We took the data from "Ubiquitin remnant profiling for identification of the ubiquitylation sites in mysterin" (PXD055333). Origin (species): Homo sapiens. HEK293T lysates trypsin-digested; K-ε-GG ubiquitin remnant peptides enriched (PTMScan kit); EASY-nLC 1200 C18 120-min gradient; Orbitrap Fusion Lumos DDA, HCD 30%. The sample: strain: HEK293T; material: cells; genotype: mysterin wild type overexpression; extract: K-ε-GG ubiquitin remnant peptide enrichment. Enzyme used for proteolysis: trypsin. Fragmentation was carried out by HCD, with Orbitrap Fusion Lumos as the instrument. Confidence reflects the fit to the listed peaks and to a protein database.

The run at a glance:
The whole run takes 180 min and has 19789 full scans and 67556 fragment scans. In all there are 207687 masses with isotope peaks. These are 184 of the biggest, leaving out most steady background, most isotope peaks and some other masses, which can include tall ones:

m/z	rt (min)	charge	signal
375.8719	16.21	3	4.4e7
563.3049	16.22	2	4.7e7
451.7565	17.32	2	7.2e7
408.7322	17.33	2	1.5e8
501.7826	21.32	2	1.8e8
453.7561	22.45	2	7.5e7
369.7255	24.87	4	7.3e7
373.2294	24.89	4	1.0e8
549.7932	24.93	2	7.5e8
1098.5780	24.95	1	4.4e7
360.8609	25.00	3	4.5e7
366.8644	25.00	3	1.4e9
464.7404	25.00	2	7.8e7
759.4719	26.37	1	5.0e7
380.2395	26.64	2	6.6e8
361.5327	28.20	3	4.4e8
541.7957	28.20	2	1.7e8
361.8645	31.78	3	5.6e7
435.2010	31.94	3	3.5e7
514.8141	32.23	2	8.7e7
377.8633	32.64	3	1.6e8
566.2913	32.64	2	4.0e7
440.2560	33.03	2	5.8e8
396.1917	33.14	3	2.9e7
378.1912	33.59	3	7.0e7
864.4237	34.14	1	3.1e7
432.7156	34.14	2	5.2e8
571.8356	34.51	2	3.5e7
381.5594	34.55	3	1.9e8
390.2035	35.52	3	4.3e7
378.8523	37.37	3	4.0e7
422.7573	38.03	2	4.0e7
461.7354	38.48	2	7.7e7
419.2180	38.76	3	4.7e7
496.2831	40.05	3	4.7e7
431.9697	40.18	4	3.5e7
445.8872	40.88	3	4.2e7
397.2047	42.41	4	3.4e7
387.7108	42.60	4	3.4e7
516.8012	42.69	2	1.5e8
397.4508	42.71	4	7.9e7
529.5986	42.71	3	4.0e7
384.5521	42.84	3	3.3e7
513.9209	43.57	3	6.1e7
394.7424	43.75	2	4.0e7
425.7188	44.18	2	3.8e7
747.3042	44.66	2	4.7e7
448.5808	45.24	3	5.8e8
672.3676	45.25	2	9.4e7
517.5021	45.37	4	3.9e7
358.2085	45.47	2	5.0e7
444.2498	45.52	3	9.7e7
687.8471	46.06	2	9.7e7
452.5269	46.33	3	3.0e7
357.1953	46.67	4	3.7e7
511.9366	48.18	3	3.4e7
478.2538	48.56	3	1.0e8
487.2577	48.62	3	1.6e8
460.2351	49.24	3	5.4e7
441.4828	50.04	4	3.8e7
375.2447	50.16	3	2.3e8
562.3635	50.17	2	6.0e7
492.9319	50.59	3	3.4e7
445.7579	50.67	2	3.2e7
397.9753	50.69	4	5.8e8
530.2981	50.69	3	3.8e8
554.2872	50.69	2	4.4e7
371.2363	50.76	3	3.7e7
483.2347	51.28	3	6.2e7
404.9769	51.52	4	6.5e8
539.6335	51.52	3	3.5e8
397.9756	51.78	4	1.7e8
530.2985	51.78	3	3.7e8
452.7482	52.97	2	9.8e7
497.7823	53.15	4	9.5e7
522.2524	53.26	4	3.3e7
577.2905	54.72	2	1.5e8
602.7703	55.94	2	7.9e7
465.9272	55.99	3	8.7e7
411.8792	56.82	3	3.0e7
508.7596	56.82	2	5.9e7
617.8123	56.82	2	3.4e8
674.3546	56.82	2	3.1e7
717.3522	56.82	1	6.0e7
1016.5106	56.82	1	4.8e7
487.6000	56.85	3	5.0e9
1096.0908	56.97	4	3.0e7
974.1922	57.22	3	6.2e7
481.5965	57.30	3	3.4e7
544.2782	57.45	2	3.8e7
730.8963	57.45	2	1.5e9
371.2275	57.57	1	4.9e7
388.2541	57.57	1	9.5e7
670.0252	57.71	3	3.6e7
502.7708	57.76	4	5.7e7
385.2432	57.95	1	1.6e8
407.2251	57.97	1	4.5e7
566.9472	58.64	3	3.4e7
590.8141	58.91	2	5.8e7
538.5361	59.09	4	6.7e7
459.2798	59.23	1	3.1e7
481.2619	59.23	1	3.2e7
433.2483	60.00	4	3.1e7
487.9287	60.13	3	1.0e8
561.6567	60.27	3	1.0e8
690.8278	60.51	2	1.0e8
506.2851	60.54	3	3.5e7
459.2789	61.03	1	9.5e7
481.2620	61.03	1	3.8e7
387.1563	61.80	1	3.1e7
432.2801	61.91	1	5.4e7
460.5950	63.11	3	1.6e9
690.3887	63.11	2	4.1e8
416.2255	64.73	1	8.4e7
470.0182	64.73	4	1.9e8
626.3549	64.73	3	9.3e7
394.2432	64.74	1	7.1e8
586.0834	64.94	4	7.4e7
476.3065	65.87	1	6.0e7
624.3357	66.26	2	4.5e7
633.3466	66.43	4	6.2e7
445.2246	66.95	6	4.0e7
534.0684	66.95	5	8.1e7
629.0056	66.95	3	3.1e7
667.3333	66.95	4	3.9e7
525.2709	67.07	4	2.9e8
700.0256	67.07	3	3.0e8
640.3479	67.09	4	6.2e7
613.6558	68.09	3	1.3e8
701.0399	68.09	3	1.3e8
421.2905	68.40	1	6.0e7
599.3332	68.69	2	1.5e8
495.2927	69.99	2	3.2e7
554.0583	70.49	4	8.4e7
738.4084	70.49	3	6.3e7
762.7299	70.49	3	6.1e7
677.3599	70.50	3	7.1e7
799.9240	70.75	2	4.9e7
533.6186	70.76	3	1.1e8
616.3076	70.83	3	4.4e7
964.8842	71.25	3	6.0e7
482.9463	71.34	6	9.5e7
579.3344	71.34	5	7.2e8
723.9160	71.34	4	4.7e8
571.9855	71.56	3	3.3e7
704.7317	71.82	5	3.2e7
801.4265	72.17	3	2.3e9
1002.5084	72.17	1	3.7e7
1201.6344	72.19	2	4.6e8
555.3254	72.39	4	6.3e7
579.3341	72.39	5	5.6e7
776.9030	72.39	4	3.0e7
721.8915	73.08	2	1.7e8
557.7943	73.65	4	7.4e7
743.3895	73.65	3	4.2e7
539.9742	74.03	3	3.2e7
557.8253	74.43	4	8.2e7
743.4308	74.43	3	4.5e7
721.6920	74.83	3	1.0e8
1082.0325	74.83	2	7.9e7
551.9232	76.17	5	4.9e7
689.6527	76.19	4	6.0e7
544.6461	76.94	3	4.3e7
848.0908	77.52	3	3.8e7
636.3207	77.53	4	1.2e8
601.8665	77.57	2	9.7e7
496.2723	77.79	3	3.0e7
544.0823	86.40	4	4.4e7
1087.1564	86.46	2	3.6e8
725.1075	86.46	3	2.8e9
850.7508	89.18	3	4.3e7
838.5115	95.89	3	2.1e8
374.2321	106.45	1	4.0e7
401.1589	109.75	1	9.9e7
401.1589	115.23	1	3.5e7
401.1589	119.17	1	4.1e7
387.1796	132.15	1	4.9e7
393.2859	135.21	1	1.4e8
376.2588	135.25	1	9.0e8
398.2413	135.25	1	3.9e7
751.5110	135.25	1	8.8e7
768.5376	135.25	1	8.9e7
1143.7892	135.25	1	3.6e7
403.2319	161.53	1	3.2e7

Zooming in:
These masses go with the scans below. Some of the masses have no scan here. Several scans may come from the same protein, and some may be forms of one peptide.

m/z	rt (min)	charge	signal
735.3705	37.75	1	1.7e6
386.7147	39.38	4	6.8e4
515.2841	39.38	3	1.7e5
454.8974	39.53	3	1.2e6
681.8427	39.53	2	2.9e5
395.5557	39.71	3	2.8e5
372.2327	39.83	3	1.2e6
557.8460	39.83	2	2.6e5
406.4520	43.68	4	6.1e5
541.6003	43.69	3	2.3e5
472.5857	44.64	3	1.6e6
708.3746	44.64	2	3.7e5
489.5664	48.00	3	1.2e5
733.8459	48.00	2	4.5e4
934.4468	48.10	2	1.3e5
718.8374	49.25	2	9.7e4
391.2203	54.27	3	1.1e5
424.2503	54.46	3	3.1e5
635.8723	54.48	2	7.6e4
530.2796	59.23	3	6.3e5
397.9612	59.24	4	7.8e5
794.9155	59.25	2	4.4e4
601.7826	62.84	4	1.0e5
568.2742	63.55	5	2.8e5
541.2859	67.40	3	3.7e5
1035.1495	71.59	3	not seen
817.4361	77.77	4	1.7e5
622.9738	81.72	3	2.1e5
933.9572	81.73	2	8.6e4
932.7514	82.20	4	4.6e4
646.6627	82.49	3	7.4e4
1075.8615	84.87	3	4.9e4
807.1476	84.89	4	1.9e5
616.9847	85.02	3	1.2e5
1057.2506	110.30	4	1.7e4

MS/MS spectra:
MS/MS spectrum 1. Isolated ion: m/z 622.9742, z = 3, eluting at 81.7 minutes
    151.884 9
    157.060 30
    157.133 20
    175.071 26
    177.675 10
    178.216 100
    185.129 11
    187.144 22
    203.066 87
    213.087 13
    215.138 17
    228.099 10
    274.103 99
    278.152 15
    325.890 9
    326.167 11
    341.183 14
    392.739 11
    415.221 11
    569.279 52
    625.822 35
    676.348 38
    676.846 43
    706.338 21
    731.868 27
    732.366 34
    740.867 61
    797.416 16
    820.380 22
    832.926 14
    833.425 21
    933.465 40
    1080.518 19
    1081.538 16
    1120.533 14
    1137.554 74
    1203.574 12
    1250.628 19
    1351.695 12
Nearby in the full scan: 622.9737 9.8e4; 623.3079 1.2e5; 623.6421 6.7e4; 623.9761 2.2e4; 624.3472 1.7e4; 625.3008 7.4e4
Proposed peptide: SDALETLGFLNHYQMK
Posterior probability: 0.99
Protein: Heterogeneous nuclear ribonucleoprotein L (HNRNPL, P14866)
Ions assigned:
    151.884 9 <unassigned>
    157.060 30 <unassigned>
    157.133 20 <int AL-28>
    175.071 26 <a2>
    177.675 10 <unassigned>
    178.216 100 <unassigned>
    185.129 11 <int AL>
    187.144 22 <int TL-28>
    203.066 87 <b2>
    213.087 13 <unassigned>
    215.138 17 <int TL>
    228.099 10 <unassigned>
    274.103 99 <b3>
    278.152 15 <y2>
    325.890 9 <unassigned>
    326.167 11 <unassigned>
    341.183 14 <unassigned>
    392.739 11 <unassigned>
    415.221 11 <int ALET>
    569.279 52 <y4>
    625.822 35 <y10^2+>
    676.348 38 <y11^2+>
    676.846 43 <y11^2+ isotope>
    706.338 21 <y5>
    731.868 27 <y12-18^2+>
    732.366 34 <y12-17^2+>
    740.867 61 <y12^2+>
    797.416 16 <y13^2+>
    820.380 22 <y6>
    832.926 14 <y14^2+>
    833.425 21 <y14^2+ isotope>
    933.465 40 <y7>
    1080.518 19 <y8>
    1081.538 16 <unassigned>
    1120.533 14 <y9-17>
    1137.554 74 <y9>
    1203.574 12 <unassigned>
    1250.628 19 <y10>
    1351.695 12 <y11>

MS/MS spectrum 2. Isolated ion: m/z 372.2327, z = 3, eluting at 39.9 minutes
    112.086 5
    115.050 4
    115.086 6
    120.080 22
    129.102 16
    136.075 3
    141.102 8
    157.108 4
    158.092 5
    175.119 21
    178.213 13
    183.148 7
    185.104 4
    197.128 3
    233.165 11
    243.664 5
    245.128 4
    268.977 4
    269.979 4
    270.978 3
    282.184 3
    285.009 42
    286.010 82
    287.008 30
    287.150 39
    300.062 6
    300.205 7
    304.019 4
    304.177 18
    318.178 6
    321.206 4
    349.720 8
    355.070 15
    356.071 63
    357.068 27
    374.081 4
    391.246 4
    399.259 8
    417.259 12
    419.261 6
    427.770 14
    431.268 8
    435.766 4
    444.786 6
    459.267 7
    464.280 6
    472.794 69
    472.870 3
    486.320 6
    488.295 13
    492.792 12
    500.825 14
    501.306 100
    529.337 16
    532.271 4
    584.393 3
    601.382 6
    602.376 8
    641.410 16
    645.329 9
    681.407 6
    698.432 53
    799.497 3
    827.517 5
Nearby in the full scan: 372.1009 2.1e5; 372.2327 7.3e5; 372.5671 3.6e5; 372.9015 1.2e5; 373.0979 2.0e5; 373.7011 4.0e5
Proposed peptide: LFRPLAK[GG]R
Posterior probability: 0.99
Protein: Ceramide synthase 1 (CERS1, P27544)
Ions assigned:
    112.086 5 <imm(R-17)>
    115.050 4 <unassigned>
    115.086 6 <unassigned>
    120.080 22 <imm(F)>
    129.102 16 <unassigned>
    136.075 3 <unassigned>
    141.102 8 <unassigned>
    157.108 4 <y1-18>
    158.092 5 <y1-17>
    175.119 21 <y1>
    178.213 13 <unassigned>
    183.148 7 <unassigned>
    185.104 4 <unassigned>
    197.128 3 <unassigned>
    233.165 11 <a2>
    243.664 5 <unassigned>
    245.128 4 <unassigned>
    268.977 4 <unassigned>
    269.979 4 <unassigned>
    270.978 3 <unassigned>
    282.184 3 <unassigned>
    285.009 42 <unassigned>
    286.010 82 <unassigned>
    287.008 30 <unassigned>
    287.150 39 <unassigned>
    300.062 6 <unassigned>
    300.205 7 <unassigned>
    304.019 4 <unassigned>
    304.177 18 <unassigned>
    318.178 6 <unassigned>
    321.206 4 <unassigned>
    349.720 8 <b6^2+>
    355.070 15 <unassigned>
    356.071 63 <unassigned>
    357.068 27 <unassigned>
    374.081 4 <unassigned>
    391.246 4 <unassigned>
    399.259 8 <unassigned>
    417.259 12 <b3>
    419.261 6 <y6-17^2+>
    427.770 14 <y6^2+>
    431.268 8 <unassigned>
    435.766 4 <unassigned>
    444.786 6 <unassigned>
    459.267 7 <unassigned>
    464.280 6 <unassigned>
    472.794 69 <unassigned>
    472.870 3 <unassigned>
    486.320 6 <unassigned>
    488.295 13 <y3>
    492.792 12 <y7-17^2+>
    500.825 14 <unassigned>
    501.306 100 <y7^2+>
    529.337 16 <unassigned>
    532.271 4 <unassigned>
    584.393 3 <unassigned>
    601.382 6 <y4>
    602.376 8 <unassigned>
    641.410 16 <unassigned>
    645.329 9 <unassigned>
    681.407 6 <b6-17>
    698.432 53 <b6>
    799.497 3 <unassigned>
    827.517 5 <unassigned>

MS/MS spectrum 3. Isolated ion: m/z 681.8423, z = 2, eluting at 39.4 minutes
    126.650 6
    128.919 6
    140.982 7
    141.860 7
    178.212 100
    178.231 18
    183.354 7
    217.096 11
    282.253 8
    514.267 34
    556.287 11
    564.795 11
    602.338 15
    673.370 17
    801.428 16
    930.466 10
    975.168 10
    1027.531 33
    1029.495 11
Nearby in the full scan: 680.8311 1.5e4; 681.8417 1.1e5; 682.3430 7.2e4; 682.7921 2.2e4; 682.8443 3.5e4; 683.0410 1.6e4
Proposed peptide: FSTPEQAAK[GG]NR
Posterior probability: 0.99
Protein: Heterogeneous nuclear ribonucleoprotein L (HNRNPL, P14866)
Ions assigned:
    126.650 6 <unassigned>
    128.919 6 <unassigned>
    140.982 7 <unassigned>
    141.860 7 <unassigned>
    178.212 100 <unassigned>
    178.231 18 <unassigned>
    183.354 7 <unassigned>
    217.096 11 <b2-18>
    282.253 8 <unassigned>
    514.267 34 <y8^2+>
    556.287 11 <y9-17^2+>
    564.795 11 <y9^2+>
    602.338 15 <y4>
    673.370 17 <y5>
    801.428 16 <y6>
    930.466 10 <y7>
    975.168 10 <unassigned>
    1027.531 33 <y8>
    1029.495 11 <unassigned>

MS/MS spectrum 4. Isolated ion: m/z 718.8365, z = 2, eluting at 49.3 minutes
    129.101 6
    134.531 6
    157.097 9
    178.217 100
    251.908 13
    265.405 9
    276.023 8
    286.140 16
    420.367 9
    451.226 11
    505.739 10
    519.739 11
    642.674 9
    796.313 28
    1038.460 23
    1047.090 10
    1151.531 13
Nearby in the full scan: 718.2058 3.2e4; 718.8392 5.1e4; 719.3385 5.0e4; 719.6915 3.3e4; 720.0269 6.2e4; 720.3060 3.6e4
Proposed peptide: VGELK[GG]DDDFER
Posterior probability: 0.99
Protein: Dual specificity mitogen-activated protein kinase kinase 2 (MAP2K2, P36507)
Ions assigned:
    129.101 6 <a2>
    134.531 6 <unassigned>
    157.097 9 <b2>
    178.217 100 <unassigned>
    251.908 13 <unassigned>
    265.405 9 <unassigned>
    276.023 8 <unassigned>
    286.140 16 <b3>
    420.367 9 <unassigned>
    451.226 11 <y3>
    505.739 10 <unassigned>
    519.739 11 <unassigned>
    642.674 9 <unassigned>
    796.313 28 <y6>
    1038.460 23 <y7>
    1047.090 10 <unassigned>
    1151.531 13 <y8>

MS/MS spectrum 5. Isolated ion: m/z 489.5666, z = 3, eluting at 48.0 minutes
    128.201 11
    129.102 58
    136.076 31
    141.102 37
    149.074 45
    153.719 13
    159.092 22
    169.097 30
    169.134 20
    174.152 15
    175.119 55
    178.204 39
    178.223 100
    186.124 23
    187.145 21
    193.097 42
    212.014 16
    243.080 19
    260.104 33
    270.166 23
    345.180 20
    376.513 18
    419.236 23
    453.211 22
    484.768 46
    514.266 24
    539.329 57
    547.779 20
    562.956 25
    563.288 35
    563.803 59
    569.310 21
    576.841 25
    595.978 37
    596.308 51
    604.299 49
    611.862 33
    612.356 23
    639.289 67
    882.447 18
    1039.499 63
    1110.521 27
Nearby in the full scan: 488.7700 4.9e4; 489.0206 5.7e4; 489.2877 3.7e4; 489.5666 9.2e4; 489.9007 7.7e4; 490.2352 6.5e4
Proposed peptide: MQPASAK[GG]WYDR
Posterior probability: 0.99
Protein: Prostaglandin E synthase 3 (PTGES3, Q15185)
Ions assigned:
    128.201 11 <unassigned>
    129.102 58 <unassigned>
    136.076 31 <imm(Y)>
    141.102 37 <unassigned>
    149.074 45 <unassigned>
    153.719 13 <unassigned>
    159.092 22 <imm(W)>
    169.097 30 <unassigned>
    169.134 20 <unassigned>
    174.152 15 <unassigned>
    175.119 55 <y1>
    178.204 39 <unassigned>
    178.223 100 <unassigned>
    186.124 23 <unassigned>
    187.145 21 <unassigned>
    193.097 42 <unassigned>
    212.014 16 <unassigned>
    243.080 19 <b2-17>
    260.104 33 <b2>
    270.166 23 <unassigned>
    345.180 20 <unassigned>
    376.513 18 <unassigned>
    419.236 23 <unassigned>
    453.211 22 <y3>
    484.768 46 <unassigned>
    514.266 24 <unassigned>
    539.329 57 <unassigned>
    547.779 20 <unassigned>
    562.956 25 <unassigned>
    563.288 35 <unassigned>
    563.803 59 <unassigned>
    569.310 21 <unassigned>
    576.841 25 <unassigned>
    595.978 37 <unassigned>
    596.308 51 <unassigned>
    604.299 49 <y9^2+>
    611.862 33 <unassigned>
    612.356 23 <unassigned>
    639.289 67 <y4>
    882.447 18 <unassigned>
    1039.499 63 <y7>
    1110.521 27 <y8>

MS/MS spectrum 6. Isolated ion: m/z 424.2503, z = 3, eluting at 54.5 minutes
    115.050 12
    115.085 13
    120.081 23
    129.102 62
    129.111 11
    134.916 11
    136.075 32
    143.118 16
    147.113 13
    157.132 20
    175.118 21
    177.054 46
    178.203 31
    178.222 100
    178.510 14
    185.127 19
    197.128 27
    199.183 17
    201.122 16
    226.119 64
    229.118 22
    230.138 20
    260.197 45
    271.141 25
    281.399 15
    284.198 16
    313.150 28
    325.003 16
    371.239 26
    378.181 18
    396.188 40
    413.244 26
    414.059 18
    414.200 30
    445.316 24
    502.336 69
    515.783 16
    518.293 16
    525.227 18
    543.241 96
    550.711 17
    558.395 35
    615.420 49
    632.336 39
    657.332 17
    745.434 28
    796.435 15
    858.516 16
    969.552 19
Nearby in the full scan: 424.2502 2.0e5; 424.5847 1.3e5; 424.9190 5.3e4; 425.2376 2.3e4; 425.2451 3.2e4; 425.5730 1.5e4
Proposed peptide: LAVEILNK[GG]EK
Posterior probability: 0.99
Protein: Interferon-induced, double-stranded RNA-activated protein kinase (EIF2AK2, P19525)
Ions assigned:
    115.050 12 <unassigned>
    115.085 13 <unassigned>
    120.081 23 <unassigned>
    129.102 62 <y1-18>
    129.111 11 <unassigned>
    134.916 11 <unassigned>
    136.075 32 <unassigned>
    143.118 16 <unassigned>
    147.113 13 <y1>
    157.132 20 <a2>
    175.118 21 <unassigned>
    177.054 46 <unassigned>
    178.203 31 <unassigned>
    178.222 100 <unassigned>
    178.510 14 <unassigned>
    185.127 19 <b2>
    197.128 27 <unassigned>
    199.183 17 <unassigned>
    201.122 16 <unassigned>
    226.119 64 <unassigned>
    229.118 22 <unassigned>
    230.138 20 <unassigned>
    260.197 45 <unassigned>
    271.141 25 <unassigned>
    281.399 15 <unassigned>
    284.198 16 <b3>
    313.150 28 <unassigned>
    325.003 16 <unassigned>
    371.239 26 <unassigned>
    378.181 18 <unassigned>
    396.188 40 <unassigned>
    413.244 26 <b4>
    414.059 18 <unassigned>
    414.200 30 <unassigned>
    445.316 24 <unassigned>
    502.336 69 <unassigned>
    515.783 16 <unassigned>
    518.293 16 <y3>
    525.227 18 <unassigned>
    543.241 96 <unassigned>
    550.711 17 <unassigned>
    558.395 35 <unassigned>
    615.420 49 <unassigned>
    632.336 39 <y4>
    657.332 17 <unassigned>
    745.434 28 <y5>
    796.435 15 <unassigned>
    858.516 16 <y6>
    969.552 19 <y7-18>

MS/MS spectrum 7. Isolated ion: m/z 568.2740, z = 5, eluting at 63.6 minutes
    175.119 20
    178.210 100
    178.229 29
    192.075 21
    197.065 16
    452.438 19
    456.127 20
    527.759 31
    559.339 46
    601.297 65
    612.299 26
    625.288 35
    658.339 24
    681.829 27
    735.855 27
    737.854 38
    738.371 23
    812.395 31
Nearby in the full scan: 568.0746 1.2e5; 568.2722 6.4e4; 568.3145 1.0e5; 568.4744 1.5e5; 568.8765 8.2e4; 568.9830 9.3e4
Proposed peptide: AHMESDKHLEALC[Carbamidomethyl]LFK[GG]AEHWNR via the M+1 peak
Posterior probability: 0.90
Protein: Nuclear pore complex protein Nup98-Nup96 (NUP98, P52948)
Ions assigned:
    175.119 20 <y1>
    178.210 100 <unassigned>
    178.229 29 <unassigned>
    192.075 21 <unassigned>
    197.065 16 <unassigned>
    452.438 19 <unassigned>
    456.127 20 <unassigned>
    527.759 31 <y7^2+>
    559.339 46 <unassigned>
    601.297 65 <y8^2+>
    612.299 26 <y4>
    625.288 35 <b11^2+>
    658.339 24 <unassigned>
    681.829 27 <b12^2+>
    735.855 27 <unassigned>
    737.854 38 <y10^2+>
    738.371 23 <unassigned>
    812.395 31 <unassigned>

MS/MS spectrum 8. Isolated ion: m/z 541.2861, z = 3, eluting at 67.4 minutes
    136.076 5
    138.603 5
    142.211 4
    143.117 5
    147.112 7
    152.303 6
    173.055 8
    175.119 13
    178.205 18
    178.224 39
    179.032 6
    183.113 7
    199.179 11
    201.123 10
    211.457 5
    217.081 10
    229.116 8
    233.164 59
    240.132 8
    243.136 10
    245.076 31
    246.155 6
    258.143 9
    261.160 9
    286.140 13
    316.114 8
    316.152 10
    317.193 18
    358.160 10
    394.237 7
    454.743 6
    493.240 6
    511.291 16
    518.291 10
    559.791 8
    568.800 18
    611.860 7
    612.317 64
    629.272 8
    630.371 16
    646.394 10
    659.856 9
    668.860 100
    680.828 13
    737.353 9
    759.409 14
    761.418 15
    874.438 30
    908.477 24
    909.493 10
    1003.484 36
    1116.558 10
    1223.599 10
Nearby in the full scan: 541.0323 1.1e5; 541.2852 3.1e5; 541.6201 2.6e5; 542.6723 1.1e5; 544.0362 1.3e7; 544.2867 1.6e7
Proposed peptide: DGIISDIFDKK[GG]EK
Posterior probability: 0.85
Other candidates: DGIISDIFDKKEK[GG] (confidence 0.10)
Protein: Interferon-induced, double-stranded RNA-activated protein kinase (EIF2AK2, P19525)
Ions assigned (top candidate):
    136.076 5 <unassigned>
    138.603 5 <unassigned>
    142.211 4 <unassigned>
    143.117 5 <unassigned>
    147.112 7 <y1>
    152.303 6 <unassigned>
    173.055 8 <b2>
    175.119 13 <unassigned>
    178.205 18 <unassigned>
    178.224 39 <unassigned>
    179.032 6 <unassigned>
    183.113 7 <unassigned>
    199.179 11 <unassigned>
    201.123 10 <unassigned>
    211.457 5 <unassigned>
    217.081 10 <unassigned>
    229.116 8 <unassigned>
    233.164 59 <unassigned>
    240.132 8 <unassigned>
    243.136 10 <unassigned>
    245.076 31 <unassigned>
    246.155 6 <unassigned>
    258.143 9 <a3>
    261.160 9 <unassigned>
    286.140 13 <b3>
    316.114 8 <unassigned>
    316.152 10 <int ISD>
    317.193 18 <unassigned>
    358.160 10 <unassigned>
    394.237 7 <unassigned>
    454.743 6 <y6^2+>
    493.240 6 <unassigned>
    511.291 16 <y7^2+>
    518.291 10 <y3>
    559.791 8 <y8-18^2+>
    568.800 18 <y8^2+>
    611.860 7 <unassigned>
    612.317 64 <y9^2+>
    629.272 8 <unassigned>
    630.371 16 <unassigned>
    646.394 10 <y4>
    659.856 9 <y10-18^2+>
    668.860 100 <y10^2+>
    680.828 13 <unassigned>
    737.353 9 <unassigned>
    759.409 14 <unassigned>
    761.418 15 <y5>
    874.438 30 <unassigned>
    908.477 24 <y6>
    909.493 10 <unassigned>
    1003.484 36 <unassigned>
    1116.558 10 <unassigned>
    1223.599 10 <unassigned>

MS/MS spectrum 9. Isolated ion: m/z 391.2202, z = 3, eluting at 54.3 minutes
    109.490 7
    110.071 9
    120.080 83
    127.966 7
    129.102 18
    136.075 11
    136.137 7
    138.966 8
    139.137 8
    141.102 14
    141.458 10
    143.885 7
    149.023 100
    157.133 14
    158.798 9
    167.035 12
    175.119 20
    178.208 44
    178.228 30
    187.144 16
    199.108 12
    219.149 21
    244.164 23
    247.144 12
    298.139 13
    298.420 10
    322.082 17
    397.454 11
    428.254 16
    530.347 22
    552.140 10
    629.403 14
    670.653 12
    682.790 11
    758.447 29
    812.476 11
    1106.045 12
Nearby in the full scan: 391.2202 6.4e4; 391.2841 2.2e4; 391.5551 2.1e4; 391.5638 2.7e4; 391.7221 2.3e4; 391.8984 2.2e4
Proposed peptide: no reliable match

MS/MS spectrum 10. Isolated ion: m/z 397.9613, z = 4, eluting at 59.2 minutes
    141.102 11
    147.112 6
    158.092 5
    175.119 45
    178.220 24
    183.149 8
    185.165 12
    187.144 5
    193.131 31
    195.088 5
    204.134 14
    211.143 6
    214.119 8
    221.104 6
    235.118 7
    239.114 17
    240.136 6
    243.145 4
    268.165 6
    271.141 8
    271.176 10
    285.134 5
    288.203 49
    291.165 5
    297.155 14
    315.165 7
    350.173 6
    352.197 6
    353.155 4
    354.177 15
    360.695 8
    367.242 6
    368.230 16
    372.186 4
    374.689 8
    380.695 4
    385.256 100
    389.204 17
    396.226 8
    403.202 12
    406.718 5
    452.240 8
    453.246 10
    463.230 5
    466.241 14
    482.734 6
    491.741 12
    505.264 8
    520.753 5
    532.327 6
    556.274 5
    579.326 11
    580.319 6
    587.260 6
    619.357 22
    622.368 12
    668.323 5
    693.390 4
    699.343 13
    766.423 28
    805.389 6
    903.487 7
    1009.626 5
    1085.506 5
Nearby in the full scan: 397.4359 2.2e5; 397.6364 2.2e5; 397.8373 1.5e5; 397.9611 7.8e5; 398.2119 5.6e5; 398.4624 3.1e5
Proposed peptide: EK[GG]VNTHFSFPLR
Posterior probability: 0.99
Protein: Ubiquitin carboxyl-terminal hydrolase 34 (USP34, Q70CQ2)
Ions assigned:
    141.102 11 <unassigned>
    147.112 6 <unassigned>
    158.092 5 <y1-17>
    175.119 45 <y1>
    178.220 24 <unassigned>
    183.149 8 <int PL-28>
    185.165 12 <unassigned>
    187.144 5 <unassigned>
    193.131 31 <y3^2+>
    195.088 5 <unassigned>
    204.134 14 <unassigned>
    211.143 6 <int PL>
    214.119 8 <int VN>
    221.104 6 <int TH-18>
    235.118 7 <unassigned>
    239.114 17 <int TH>
    240.136 6 <unassigned>
    243.145 4 <unassigned>
    268.165 6 <unassigned>
    271.141 8 <unassigned>
    271.176 10 <y2-17>
    285.134 5 <int HF>
    288.203 49 <y2>
    291.165 5 <unassigned>
    297.155 14 <int VNT-18>
    315.165 7 <int VNT>
    350.173 6 <unassigned>
    352.197 6 <unassigned>
    353.155 4 <int NTH>
    354.177 15 <b2-18>
    360.695 8 <unassigned>
    367.242 6 <y3-18>
    368.230 16 <y3-17>
    372.186 4 <b2>
    374.689 8 <unassigned>
    380.695 4 <unassigned>
    385.256 100 <y3>
    389.204 17 <unassigned>
    396.226 8 <unassigned>
    403.202 12 <b6-18^2+>
    406.718 5 <unassigned>
    452.240 8 <y7^2+>
    453.246 10 <b3-18>
    463.230 5 <unassigned>
    466.241 14 <unassigned>
    482.734 6 <unassigned>
    491.741 12 <unassigned>
    505.264 8 <unassigned>
    520.753 5 <unassigned>
    532.327 6 <y4>
    556.274 5 <unassigned>
    579.326 11 <unassigned>
    580.319 6 <unassigned>
    587.260 6 <unassigned>
    619.357 22 <y5>
    622.368 12 <unassigned>
    668.323 5 <unassigned>
    693.390 4 <unassigned>
    699.343 13 <b11-17^2+>
    766.423 28 <y6>
    805.389 6 <b6-18>
    903.487 7 <y7>
    1009.626 5 <unassigned>
    1085.506 5 <unassigned>

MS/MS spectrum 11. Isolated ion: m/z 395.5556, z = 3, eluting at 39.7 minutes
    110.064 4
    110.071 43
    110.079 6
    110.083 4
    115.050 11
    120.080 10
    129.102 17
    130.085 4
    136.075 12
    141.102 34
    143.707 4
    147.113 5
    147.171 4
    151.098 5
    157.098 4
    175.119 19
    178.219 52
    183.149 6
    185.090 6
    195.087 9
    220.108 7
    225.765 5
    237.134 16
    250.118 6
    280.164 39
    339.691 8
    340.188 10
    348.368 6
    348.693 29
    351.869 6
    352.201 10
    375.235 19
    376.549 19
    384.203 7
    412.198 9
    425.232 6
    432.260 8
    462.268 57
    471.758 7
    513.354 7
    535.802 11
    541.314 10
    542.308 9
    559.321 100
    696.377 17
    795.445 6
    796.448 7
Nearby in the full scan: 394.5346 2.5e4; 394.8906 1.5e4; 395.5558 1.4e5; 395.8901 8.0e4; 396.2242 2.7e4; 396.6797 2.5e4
Proposed peptide: K[GG]FVHPSLSR
Posterior probability: 0.99
Protein: Receptor expression-enhancing protein 4 (REEP4, Q9H6H4)
Ions assigned:
    110.064 4 <unassigned>
    110.071 43 <imm(H)>
    110.079 6 <unassigned>
    110.083 4 <unassigned>
    115.050 11 <unassigned>
    120.080 10 <imm(F)>
    129.102 17 <unassigned>
    130.085 4 <unassigned>
    136.075 12 <unassigned>
    141.102 34 <unassigned>
    143.707 4 <unassigned>
    147.113 5 <unassigned>
    147.171 4 <unassigned>
    151.098 5 <unassigned>
    157.098 4 <int PS-28>
    175.119 19 <y1>
    178.219 52 <unassigned>
    183.149 6 <unassigned>
    185.090 6 <int PS>
    195.087 9 <unassigned>
    220.108 7 <unassigned>
    225.765 5 <unassigned>
    237.134 16 <int VH>
    250.118 6 <unassigned>
    280.164 39 <y5^2+>
    339.691 8 <y6-18^2+>
    340.188 10 <unassigned>
    348.368 6 <unassigned>
    348.693 29 <y6^2+>
    351.869 6 <unassigned>
    352.201 10 <unassigned>
    375.235 19 <y3>
    376.549 19 <unassigned>
    384.203 7 <int FVH>
    412.198 9 <unassigned>
    425.232 6 <unassigned>
    432.260 8 <unassigned>
    462.268 57 <y4>
    471.758 7 <y8^2+>
    513.354 7 <unassigned>
    535.802 11 <unassigned>
    541.314 10 <y5-18>
    542.308 9 <unassigned>
    559.321 100 <y5>
    696.377 17 <y6>
    795.445 6 <y7>
    796.448 7 <unassigned>

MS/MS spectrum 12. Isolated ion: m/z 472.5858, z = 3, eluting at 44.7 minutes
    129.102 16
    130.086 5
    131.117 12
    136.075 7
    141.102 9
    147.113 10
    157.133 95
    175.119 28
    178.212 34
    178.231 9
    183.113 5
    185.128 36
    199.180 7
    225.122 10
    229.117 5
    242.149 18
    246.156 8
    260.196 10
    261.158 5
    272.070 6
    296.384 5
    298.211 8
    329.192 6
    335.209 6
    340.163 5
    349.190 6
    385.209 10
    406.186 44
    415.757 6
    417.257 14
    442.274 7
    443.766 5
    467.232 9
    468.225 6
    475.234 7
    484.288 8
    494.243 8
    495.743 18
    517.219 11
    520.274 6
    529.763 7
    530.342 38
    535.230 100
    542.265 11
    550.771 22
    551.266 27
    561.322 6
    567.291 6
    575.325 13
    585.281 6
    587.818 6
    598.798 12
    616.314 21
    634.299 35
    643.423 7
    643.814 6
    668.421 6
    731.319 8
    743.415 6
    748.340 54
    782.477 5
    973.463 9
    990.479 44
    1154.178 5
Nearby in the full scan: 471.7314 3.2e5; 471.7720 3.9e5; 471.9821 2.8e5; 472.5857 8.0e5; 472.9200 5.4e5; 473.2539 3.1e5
Proposed peptide: ALLQK[GG]NVEC[Carbamidomethyl]AR
Posterior probability: 0.99
Protein: Charged multivesicular body protein 1a (CHMP1A, Q9HD42)
Ions assigned:
    129.102 16 <unassigned>
    130.086 5 <unassigned>
    131.117 12 <unassigned>
    136.075 7 <unassigned>
    141.102 9 <unassigned>
    147.113 10 <unassigned>
    157.133 95 <a2>
    175.119 28 <y1>
    178.212 34 <unassigned>
    178.231 9 <unassigned>
    183.113 5 <unassigned>
    185.128 36 <b2>
    199.180 7 <unassigned>
    225.122 10 <unassigned>
    229.117 5 <int VE>
    242.149 18 <int LQ>
    246.156 8 <y2>
    260.196 10 <unassigned>
    261.158 5 <unassigned>
    272.070 6 <unassigned>
    296.384 5 <unassigned>
    298.211 8 <b3>
    329.192 6 <unassigned>
    335.209 6 <unassigned>
    340.163 5 <unassigned>
    349.190 6 <unassigned>
    385.209 10 <unassigned>
    406.186 44 <y3>
    415.757 6 <unassigned>
    417.257 14 <unassigned>
    442.274 7 <unassigned>
    443.766 5 <unassigned>
    467.232 9 <unassigned>
    468.225 6 <unassigned>
    475.234 7 <unassigned>
    484.288 8 <int LQK[GG]>
    494.243 8 <unassigned>
    495.743 18 <y7^2+>
    517.219 11 <y4-18>
    520.274 6 <unassigned>
    529.763 7 <unassigned>
    530.342 38 <unassigned>
    535.230 100 <y4>
    542.265 11 <unassigned>
    550.771 22 <y8-18^2+>
    551.266 27 <unassigned>
    561.322 6 <unassigned>
    567.291 6 <unassigned>
    575.325 13 <unassigned>
    585.281 6 <unassigned>
    587.818 6 <unassigned>
    598.798 12 <unassigned>
    616.314 21 <y9^2+>
    634.299 35 <y5>
    643.423 7 <unassigned>
    643.814 6 <unassigned>
    668.421 6 <unassigned>
    731.319 8 <y6-17>
    743.415 6 <unassigned>
    748.340 54 <y6>
    782.477 5 <unassigned>
    973.463 9 <unassigned>
    990.479 44 <y7>
    1154.178 5 <unassigned>

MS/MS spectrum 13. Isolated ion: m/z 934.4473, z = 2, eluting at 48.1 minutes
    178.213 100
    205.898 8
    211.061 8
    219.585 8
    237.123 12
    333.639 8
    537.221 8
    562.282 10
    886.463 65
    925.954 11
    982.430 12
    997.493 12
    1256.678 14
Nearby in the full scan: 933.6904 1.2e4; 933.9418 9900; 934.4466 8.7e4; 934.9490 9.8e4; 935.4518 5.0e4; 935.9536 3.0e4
Proposed peptide: TYTMDK[GG]QPLNTGEQK
Posterior probability: 0.60
Protein: Ubiquitin carboxyl-terminal hydrolase 34 (USP34, Q70CQ2), if the peptide is right
Ions assigned:
    178.213 100 <unassigned>
    205.898 8 <unassigned>
    211.061 8 <unassigned>
    219.585 8 <unassigned>
    237.123 12 <a2>
    333.639 8 <unassigned>
    537.221 8 <unassigned>
    562.282 10 <y5>
    886.463 65 <y8>
    925.954 11 <unassigned>
    982.430 12 <b7>
    997.493 12 <y9-17>
    1256.678 14 <y10>

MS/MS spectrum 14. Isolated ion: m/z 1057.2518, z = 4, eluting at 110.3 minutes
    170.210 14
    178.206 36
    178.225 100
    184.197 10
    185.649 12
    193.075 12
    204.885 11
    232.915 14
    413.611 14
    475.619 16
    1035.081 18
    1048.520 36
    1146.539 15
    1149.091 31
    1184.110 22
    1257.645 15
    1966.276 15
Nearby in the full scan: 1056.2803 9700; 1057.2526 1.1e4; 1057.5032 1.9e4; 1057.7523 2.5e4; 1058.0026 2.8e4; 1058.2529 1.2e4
Proposed peptide: GC[Carbamidomethyl]DNNFIEDVLGYTNFASIPQK[GG]MTHLPELDTLSSER
Posterior probability: 0.60
Protein: Protein transport protein Sec24B (SEC24B, O95487), if the peptide is right
Ions assigned:
    170.210 14 <unassigned>
    178.206 36 <unassigned>
    178.225 100 <unassigned>
    184.197 10 <unassigned>
    185.649 12 <unassigned>
    193.075 12 <unassigned>
    204.885 11 <unassigned>
    232.915 14 <unassigned>
    413.611 14 <unassigned>
    475.619 16 <unassigned>
    1035.081 18 <unassigned>
    1048.520 36 <y17^2+>
    1146.539 15 <unassigned>
    1149.091 31 <unassigned>
    1184.110 22 <y20^2+>
    1257.645 15 <y21^2+>
    1966.276 15 <unassigned>

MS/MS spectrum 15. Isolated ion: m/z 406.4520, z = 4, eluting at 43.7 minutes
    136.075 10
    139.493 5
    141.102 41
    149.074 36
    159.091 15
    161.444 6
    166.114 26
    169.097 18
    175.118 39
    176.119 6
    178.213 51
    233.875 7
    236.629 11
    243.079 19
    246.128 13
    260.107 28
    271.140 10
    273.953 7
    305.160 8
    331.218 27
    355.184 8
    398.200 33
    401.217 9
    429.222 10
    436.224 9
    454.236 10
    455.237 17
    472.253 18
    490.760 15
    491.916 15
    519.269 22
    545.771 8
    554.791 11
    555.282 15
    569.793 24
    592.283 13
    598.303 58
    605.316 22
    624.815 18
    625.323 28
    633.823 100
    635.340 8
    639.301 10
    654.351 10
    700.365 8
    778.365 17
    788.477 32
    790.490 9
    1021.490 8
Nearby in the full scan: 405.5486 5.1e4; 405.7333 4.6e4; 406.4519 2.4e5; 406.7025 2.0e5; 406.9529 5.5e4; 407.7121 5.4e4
Proposed peptide: MQPASAK[GG]WYDRR
Posterior probability: 0.99
Protein: Prostaglandin E synthase 3 (PTGES3, Q15185)
Ions assigned:
    136.075 10 <imm(Y)>
    139.493 5 <unassigned>
    141.102 41 <int PA-28>
    149.074 36 <unassigned>
    159.091 15 <imm(W)>
    161.444 6 <unassigned>
    166.114 26 <y2^2+>
    169.097 18 <int PA>
    175.118 39 <y1>
    176.119 6 <unassigned>
    178.213 51 <unassigned>
    233.875 7 <unassigned>
    236.629 11 <unassigned>
    243.079 19 <b2-17>
    246.128 13 <unassigned>
    260.107 28 <b2>
    271.140 10 <unassigned>
    273.953 7 <unassigned>
    305.160 8 <y4^2+>
    331.218 27 <y2>
    355.184 8 <unassigned>
    398.200 33 <y5^2+>
    401.217 9 <int SAK[GG]>
    429.222 10 <y3-17>
    436.224 9 <unassigned>
    454.236 10 <unassigned>
    455.237 17 <y10^3+>
    472.253 18 <int ASAK[GG]>
    490.760 15 <unassigned>
    491.916 15 <unassigned>
    519.269 22 <y6^2+>
    545.771 8 <unassigned>
    554.791 11 <y7^2+>
    555.282 15 <unassigned>
    569.793 24 <unassigned>
    592.283 13 <y4-17>
    598.303 58 <y8^2+>
    605.316 22 <unassigned>
    624.815 18 <y9-18^2+>
    625.323 28 <unassigned>
    633.823 100 <y9^2+>
    635.340 8 <unassigned>
    639.301 10 <unassigned>
    654.351 10 <unassigned>
    700.365 8 <unassigned>
    778.365 17 <y5-17>
    788.477 32 <unassigned>
    790.490 9 <unassigned>
    1021.490 8 <unassigned>

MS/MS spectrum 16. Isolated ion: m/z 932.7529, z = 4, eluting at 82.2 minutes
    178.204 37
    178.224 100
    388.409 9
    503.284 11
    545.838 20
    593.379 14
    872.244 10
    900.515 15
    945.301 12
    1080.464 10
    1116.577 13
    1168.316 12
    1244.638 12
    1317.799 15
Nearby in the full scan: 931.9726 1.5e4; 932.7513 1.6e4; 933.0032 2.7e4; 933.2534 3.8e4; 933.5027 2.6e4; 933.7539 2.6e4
Proposed peptide: RK[GG]PVLPALTINPTIAEGPSPTSEGASEANLVDLQK
Posterior probability: 0.60
Protein: Dual specificity mitogen-activated protein kinase kinase 2 (MAP2K2, P36507), if the peptide is right
Ions assigned:
    178.204 37 <unassigned>
    178.224 100 <unassigned>
    388.409 9 <unassigned>
    503.284 11 <y4>
    545.838 20 <b9^2+>
    593.379 14 <b10-18^2+>
    872.244 10 <unassigned>
    900.515 15 <y8>
    945.301 12 <unassigned>
    1080.464 10 <unassigned>
    1116.577 13 <y10>
    1168.316 12 <unassigned>
    1244.638 12 <y12>
    1317.799 15 <b11>

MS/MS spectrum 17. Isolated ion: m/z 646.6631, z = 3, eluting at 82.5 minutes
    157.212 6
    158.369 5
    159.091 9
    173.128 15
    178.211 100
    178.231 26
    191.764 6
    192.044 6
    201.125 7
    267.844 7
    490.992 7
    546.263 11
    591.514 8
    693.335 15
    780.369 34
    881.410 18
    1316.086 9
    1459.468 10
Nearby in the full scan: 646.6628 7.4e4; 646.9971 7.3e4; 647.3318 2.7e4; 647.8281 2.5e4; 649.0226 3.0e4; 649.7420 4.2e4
Proposed peptide: SIK[GG]SILDWTSFNQER
Posterior probability: 0.90
Protein: Alpha-galactosidase A (GLA, P06280)
Ions assigned:
    157.212 6 <unassigned>
    158.369 5 <unassigned>
    159.091 9 <imm(W)>
    173.128 15 <a2>
    178.211 100 <unassigned>
    178.231 26 <unassigned>
    191.764 6 <unassigned>
    192.044 6 <unassigned>
    201.125 7 <b2>
    267.844 7 <unassigned>
    490.992 7 <unassigned>
    546.263 11 <y4>
    591.514 8 <unassigned>
    693.335 15 <y5>
    780.369 34 <y6>
    881.410 18 <y7>
    1316.086 9 <unassigned>
    1459.468 10 <unassigned>

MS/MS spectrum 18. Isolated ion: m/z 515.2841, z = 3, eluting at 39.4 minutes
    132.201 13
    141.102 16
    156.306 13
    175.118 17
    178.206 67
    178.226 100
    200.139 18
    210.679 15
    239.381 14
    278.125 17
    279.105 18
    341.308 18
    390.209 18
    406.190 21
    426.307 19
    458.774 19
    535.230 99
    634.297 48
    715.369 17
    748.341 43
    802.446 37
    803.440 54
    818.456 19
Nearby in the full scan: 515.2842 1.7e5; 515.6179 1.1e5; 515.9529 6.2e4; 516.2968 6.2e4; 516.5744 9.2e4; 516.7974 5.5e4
Compared with scan 12, the neutral mass is about 128.09 Da heavier. Shared peaks include that scan's y1, y3, y4, y5 and y6. Shifted by that mass: that scan's b3 to 426.31 (b4 here).
Proposed peptide: KALLQK[GG]NVEC[Carbamidomethyl]AR
Posterior probability: 0.98
Protein: Charged multivesicular body protein 1a (CHMP1A, Q9HD42)
Ions assigned:
    132.201 13 <unassigned>
    141.102 16 <unassigned>
    156.306 13 <unassigned>
    175.118 17 <y1>
    178.206 67 <unassigned>
    178.226 100 <unassigned>
    200.139 18 <b2>
    210.679 15 <unassigned>
    239.381 14 <unassigned>
    278.125 17 <unassigned>
    279.105 18 <unassigned>
    341.308 18 <unassigned>
    390.209 18 <unassigned>
    406.190 21 <y3>
    426.307 19 <b4>
    458.774 19 <unassigned>
    535.230 99 <y4>
    634.297 48 <y5>
    715.369 17 <unassigned>
    748.341 43 <y6>
    802.446 37 <unassigned>
    803.440 54 <unassigned>
    818.456 19 <unassigned>

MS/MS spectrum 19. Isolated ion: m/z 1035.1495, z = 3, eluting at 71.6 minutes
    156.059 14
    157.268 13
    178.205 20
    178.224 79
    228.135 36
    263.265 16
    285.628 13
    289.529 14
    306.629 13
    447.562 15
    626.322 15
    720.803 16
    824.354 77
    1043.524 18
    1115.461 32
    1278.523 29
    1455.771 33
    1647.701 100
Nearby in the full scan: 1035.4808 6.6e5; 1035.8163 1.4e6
Proposed peptide: LNVC[Carbamidomethyl]VSK[GG]QPAIMPGQSYGLEDGSC[Carbamidomethyl]SYK via the M+1 peak
Posterior probability: 0.60
Protein: Heterogeneous nuclear ribonucleoprotein L (HNRNPL, P14866), if the peptide is right
Ions assigned:
    156.059 14 <unassigned>
    157.268 13 <unassigned>
    178.205 20 <unassigned>
    178.224 79 <unassigned>
    228.135 36 <b2>
    263.265 16 <unassigned>
    285.628 13 <unassigned>
    289.529 14 <unassigned>
    306.629 13 <unassigned>
    447.562 15 <unassigned>
    626.322 15 <unassigned>
    720.803 16 <unassigned>
    824.354 77 <y15^2+>
    1043.524 18 <b8>
    1115.461 32 <y10>
    1278.523 29 <y11>
    1455.771 33 <b12>
    1647.701 100 <y15>

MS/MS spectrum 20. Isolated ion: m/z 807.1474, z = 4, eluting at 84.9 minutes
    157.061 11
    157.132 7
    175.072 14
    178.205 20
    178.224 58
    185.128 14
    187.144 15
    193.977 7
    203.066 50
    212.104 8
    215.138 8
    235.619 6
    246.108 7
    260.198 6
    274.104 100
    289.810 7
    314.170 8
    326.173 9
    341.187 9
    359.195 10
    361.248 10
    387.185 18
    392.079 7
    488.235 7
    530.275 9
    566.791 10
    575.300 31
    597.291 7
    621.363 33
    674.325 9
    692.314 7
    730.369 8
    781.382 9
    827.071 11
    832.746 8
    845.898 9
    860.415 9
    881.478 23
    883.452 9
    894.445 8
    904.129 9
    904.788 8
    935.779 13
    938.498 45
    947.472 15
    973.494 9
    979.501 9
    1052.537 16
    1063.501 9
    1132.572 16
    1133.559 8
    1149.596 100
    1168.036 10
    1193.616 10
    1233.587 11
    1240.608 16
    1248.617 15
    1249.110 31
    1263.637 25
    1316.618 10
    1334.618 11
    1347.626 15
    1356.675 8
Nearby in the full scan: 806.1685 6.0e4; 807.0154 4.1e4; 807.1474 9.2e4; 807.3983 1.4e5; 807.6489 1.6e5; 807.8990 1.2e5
Proposed peptide: SDALETLGFLNHYQMK[GG]NPNGPYPYTLK
Posterior probability: 0.99
Protein: Heterogeneous nuclear ribonucleoprotein L (HNRNPL, P14866)
Ions assigned:
    157.061 11 <unassigned>
    157.132 7 <int AL-28>
    175.072 14 <a2>
    178.205 20 <unassigned>
    178.224 58 <unassigned>
    185.128 14 <int AL>
    187.144 15 <int TL-28>
    193.977 7 <unassigned>
    203.066 50 <b2>
    212.104 8 <int NP>
    215.138 8 <int TL>
    235.619 6 <unassigned>
    246.108 7 <a3>
    260.198 6 <y2>
    274.104 100 <b3>
    289.810 7 <unassigned>
    314.170 8 <int ALE>
    326.173 9 <unassigned>
    341.187 9 <unassigned>
    359.195 10 <a4>
    361.248 10 <y3>
    387.185 18 <b4>
    392.079 7 <unassigned>
    488.235 7 <unassigned>
    530.275 9 <unassigned>
    566.791 10 <y10-17^2+>
    575.300 31 <y10^2+>
    597.291 7 <unassigned>
    621.363 33 <y5>
    674.325 9 <unassigned>
    692.314 7 <unassigned>
    730.369 8 <b7>
    781.382 9 <unassigned>
    827.071 11 <unassigned>
    832.746 8 <y20^3+>
    845.898 9 <unassigned>
    860.415 9 <unassigned>
    881.478 23 <y7>
    883.452 9 <unassigned>
    894.445 8 <unassigned>
    904.129 9 <y22^3+>
    904.788 8 <unassigned>
    935.779 13 <unassigned>
    938.498 45 <y8>
    947.472 15 <unassigned>
    973.494 9 <unassigned>
    979.501 9 <unassigned>
    1052.537 16 <y9>
    1063.501 9 <unassigned>
    1132.572 16 <y10-17>
    1133.559 8 <unassigned>
    1149.596 100 <y10>
    1168.036 10 <unassigned>
    1193.616 10 <unassigned>
    1233.587 11 <unassigned>
    1240.608 16 <unassigned>
    1248.617 15 <y20^2+>
    1249.110 31 <y20^2+ isotope>
    1263.637 25 <y11>
    1316.618 10 <unassigned>
    1334.618 11 <unassigned>
    1347.626 15 <unassigned>
    1356.675 8 <unassigned>

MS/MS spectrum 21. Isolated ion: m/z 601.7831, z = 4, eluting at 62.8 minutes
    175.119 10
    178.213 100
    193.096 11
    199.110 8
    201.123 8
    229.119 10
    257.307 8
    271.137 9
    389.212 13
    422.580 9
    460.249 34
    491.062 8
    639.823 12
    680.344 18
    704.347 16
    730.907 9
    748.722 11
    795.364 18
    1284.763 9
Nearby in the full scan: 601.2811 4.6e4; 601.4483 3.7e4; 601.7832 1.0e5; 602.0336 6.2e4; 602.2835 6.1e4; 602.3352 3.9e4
Proposed peptide: FMK[GG]SKPGAAM[Oxidation]VEMADGYAVDR
Posterior probability: 0.35
Other candidates: FM[Oxidation]K[GG]SKPGAAMVEMADGYAVDR (confidence 0.25); FM[Oxidation]KSK[GG]PGAAMVEMADGYAVDR (confidence 0.25)
Protein: Heterogeneous nuclear ribonucleoprotein L (HNRNPL, P14866)
Ions assigned (top candidate):
    175.119 10 <y1>
    178.213 100 <unassigned>
    193.096 11 <unassigned>
    199.110 8 <unassigned>
    201.123 8 <unassigned>
    229.119 10 <unassigned>
    257.307 8 <unassigned>
    271.137 9 <unassigned>
    389.212 13 <y3>
    422.580 9 <unassigned>
    460.249 34 <y4>
    491.062 8 <unassigned>
    639.823 12 <b11^2+>
    680.344 18 <y6>
    704.347 16 <b12^2+>
    730.907 9 <unassigned>
    748.722 11 <unassigned>
    795.364 18 <y7>
    1284.763 9 <unassigned>

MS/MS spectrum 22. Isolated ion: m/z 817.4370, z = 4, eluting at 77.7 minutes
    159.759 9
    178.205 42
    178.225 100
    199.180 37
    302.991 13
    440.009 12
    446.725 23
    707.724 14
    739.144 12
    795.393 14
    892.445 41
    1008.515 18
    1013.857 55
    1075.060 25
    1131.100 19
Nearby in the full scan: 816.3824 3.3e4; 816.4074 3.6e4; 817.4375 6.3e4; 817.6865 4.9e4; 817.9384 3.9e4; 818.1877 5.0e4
Proposed peptide: LIGGK[GG]SNIRPPRPELNMC[Carbamidomethyl]LLPTMVETSK via the M+1 peak
Posterior probability: 0.60
Protein: Ubiquitin carboxyl-terminal hydrolase 34 (USP34, Q70CQ2), if the peptide is right
Ions assigned:
    159.759 9 <unassigned>
    178.205 42 <unassigned>
    178.225 100 <unassigned>
    199.180 37 <a2>
    302.991 13 <unassigned>
    440.009 12 <unassigned>
    446.725 23 <y8^2+>
    707.724 14 <unassigned>
    739.144 12 <unassigned>
    795.393 14 <y7>
    892.445 41 <y8>
    1008.515 18 <unassigned>
    1013.857 55 <y26^3+>
    1075.060 25 <unassigned>
    1131.100 19 <b19^2+>

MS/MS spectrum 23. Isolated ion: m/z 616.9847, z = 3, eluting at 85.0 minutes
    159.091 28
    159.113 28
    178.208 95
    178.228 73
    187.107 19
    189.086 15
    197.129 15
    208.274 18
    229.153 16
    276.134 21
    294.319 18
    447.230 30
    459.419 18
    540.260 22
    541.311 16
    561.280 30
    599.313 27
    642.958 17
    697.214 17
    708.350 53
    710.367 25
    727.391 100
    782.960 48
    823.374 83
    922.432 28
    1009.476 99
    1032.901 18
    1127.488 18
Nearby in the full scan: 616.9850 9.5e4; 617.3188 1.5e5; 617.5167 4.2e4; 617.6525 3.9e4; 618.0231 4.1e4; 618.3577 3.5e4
Proposed peptide: AK[GG]LNWLSVDFNNWK
Posterior probability: 0.99
Protein: Prostaglandin E synthase 3 (PTGES3, Q15185)
Ions assigned:
    159.091 28 <imm(W)>
    159.113 28 <int SV-28>
    178.208 95 <unassigned>
    178.228 73 <unassigned>
    187.107 19 <int SV>
    189.086 15 <unassigned>
    197.129 15 <unassigned>
    208.274 18 <unassigned>
    229.153 16 <unassigned>
    276.134 21 <unassigned>
    294.319 18 <unassigned>
    447.230 30 <unassigned>
    459.419 18 <unassigned>
    540.260 22 <unassigned>
    541.311 16 <b4>
    561.280 30 <y4>
    599.313 27 <unassigned>
    642.958 17 <unassigned>
    697.214 17 <unassigned>
    708.350 53 <y5>
    710.367 25 <b5-17>
    727.391 100 <b5>
    782.960 48 <unassigned>
    823.374 83 <y6>
    922.432 28 <unassigned>
    1009.476 99 <y8>
    1032.901 18 <unassigned>
    1127.488 18 <unassigned>

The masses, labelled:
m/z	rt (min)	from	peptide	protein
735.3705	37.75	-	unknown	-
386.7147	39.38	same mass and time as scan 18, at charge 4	KALLQK[GG]NVEC[Carbamidomethyl]AR	CHMP1A
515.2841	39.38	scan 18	KALLQK[GG]NVEC[Carbamidomethyl]AR	CHMP1A
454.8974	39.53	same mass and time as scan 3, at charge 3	FSTPEQAAK[GG]NR	HNRNPL
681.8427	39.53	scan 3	FSTPEQAAK[GG]NR	HNRNPL
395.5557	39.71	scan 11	K[GG]FVHPSLSR	REEP4
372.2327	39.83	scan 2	LFRPLAK[GG]R	CERS1
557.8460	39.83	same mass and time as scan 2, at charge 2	LFRPLAK[GG]R	CERS1
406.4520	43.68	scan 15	MQPASAK[GG]WYDRR	PTGES3
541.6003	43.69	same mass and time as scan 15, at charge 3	MQPASAK[GG]WYDRR	PTGES3
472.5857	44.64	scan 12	ALLQK[GG]NVEC[Carbamidomethyl]AR	CHMP1A
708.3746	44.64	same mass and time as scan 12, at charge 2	ALLQK[GG]NVEC[Carbamidomethyl]AR	CHMP1A
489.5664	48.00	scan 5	MQPASAK[GG]WYDR	PTGES3
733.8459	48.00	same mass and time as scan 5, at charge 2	MQPASAK[GG]WYDR	PTGES3
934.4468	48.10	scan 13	TYTMDK[GG]QPLNTGEQK (uncertain)	USP34, if the peptide is right
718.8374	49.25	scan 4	VGELK[GG]DDDFER	MAP2K2
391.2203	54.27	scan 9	unknown	-
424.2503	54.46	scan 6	LAVEILNK[GG]EK	EIF2AK2
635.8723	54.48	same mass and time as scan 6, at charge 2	LAVEILNK[GG]EK	EIF2AK2
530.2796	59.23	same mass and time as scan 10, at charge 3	EK[GG]VNTHFSFPLR	USP34
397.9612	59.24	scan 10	EK[GG]VNTHFSFPLR	USP34
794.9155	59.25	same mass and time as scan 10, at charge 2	EK[GG]VNTHFSFPLR	USP34
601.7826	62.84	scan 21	FMK[GG]SKPGAAM[Oxidation]VEMADGYAVDR (site uncertain)	HNRNPL
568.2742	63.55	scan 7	AHMESDKHLEALC[Carbamidomethyl]LFK[GG]AEHWNR via the M+1 peak	NUP98
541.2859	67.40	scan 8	DGIISDIFDKK[GG]EK (site uncertain)	EIF2AK2
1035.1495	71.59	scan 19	LNVC[Carbamidomethyl]VSK[GG]QPAIMPGQSYGLEDGSC[Carbamidomethyl]SYK via the M+1 peak (uncertain)	HNRNPL, if the peptide is right
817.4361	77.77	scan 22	LIGGK[GG]SNIRPPRPELNMC[Carbamidomethyl]LLPTMVETSK via the M+1 peak (uncertain)	USP34, if the peptide is right
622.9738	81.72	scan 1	SDALETLGFLNHYQMK	HNRNPL
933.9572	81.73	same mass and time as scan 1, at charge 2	SDALETLGFLNHYQMK	HNRNPL
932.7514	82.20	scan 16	RK[GG]PVLPALTINPTIAEGPSPTSEGASEANLVDLQK (uncertain)	MAP2K2, if the peptide is right
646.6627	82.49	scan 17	SIK[GG]SILDWTSFNQER	GLA
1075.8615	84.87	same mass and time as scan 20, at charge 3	SDALETLGFLNHYQMK[GG]NPNGPYPYTLK	HNRNPL
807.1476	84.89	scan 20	SDALETLGFLNHYQMK[GG]NPNGPYPYTLK	HNRNPL
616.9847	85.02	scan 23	AK[GG]LNWLSVDFNNWK	PTGES3
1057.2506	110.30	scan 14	GC[Carbamidomethyl]DNNFIEDVLGYTNFASIPQK[GG]MTHLPELDTLSSER (uncertain)	SEC24B, if the peptide is right

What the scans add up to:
- Scans 1, 3, 20 and 21: 4 peptides of Heterogeneous nuclear ribonucleoprotein L (HNRNPL, P14866). These scans cover residues 414-434, 485-495 and 553-579 of its 589 residues. Scan 19 may belong here too.
- Scans 5, 15 and 23: 3 peptides of Prostaglandin E synthase 3 (PTGES3, Q15185). These scans cover residues 1-12 and 94-107 of its 160 residues.
- Scans 6 and 8: 2 peptides of Interferon-induced, double-stranded RNA-activated protein kinase (EIF2AK2, P19525). These scans cover residues 70-79 and 500-512 of its 551 residues.
- Scans 12 and 18: 2 peptides of Charged multivesicular body protein 1a (CHMP1A, Q9HD42). These scans cover residues 35-46 of its 196 residues.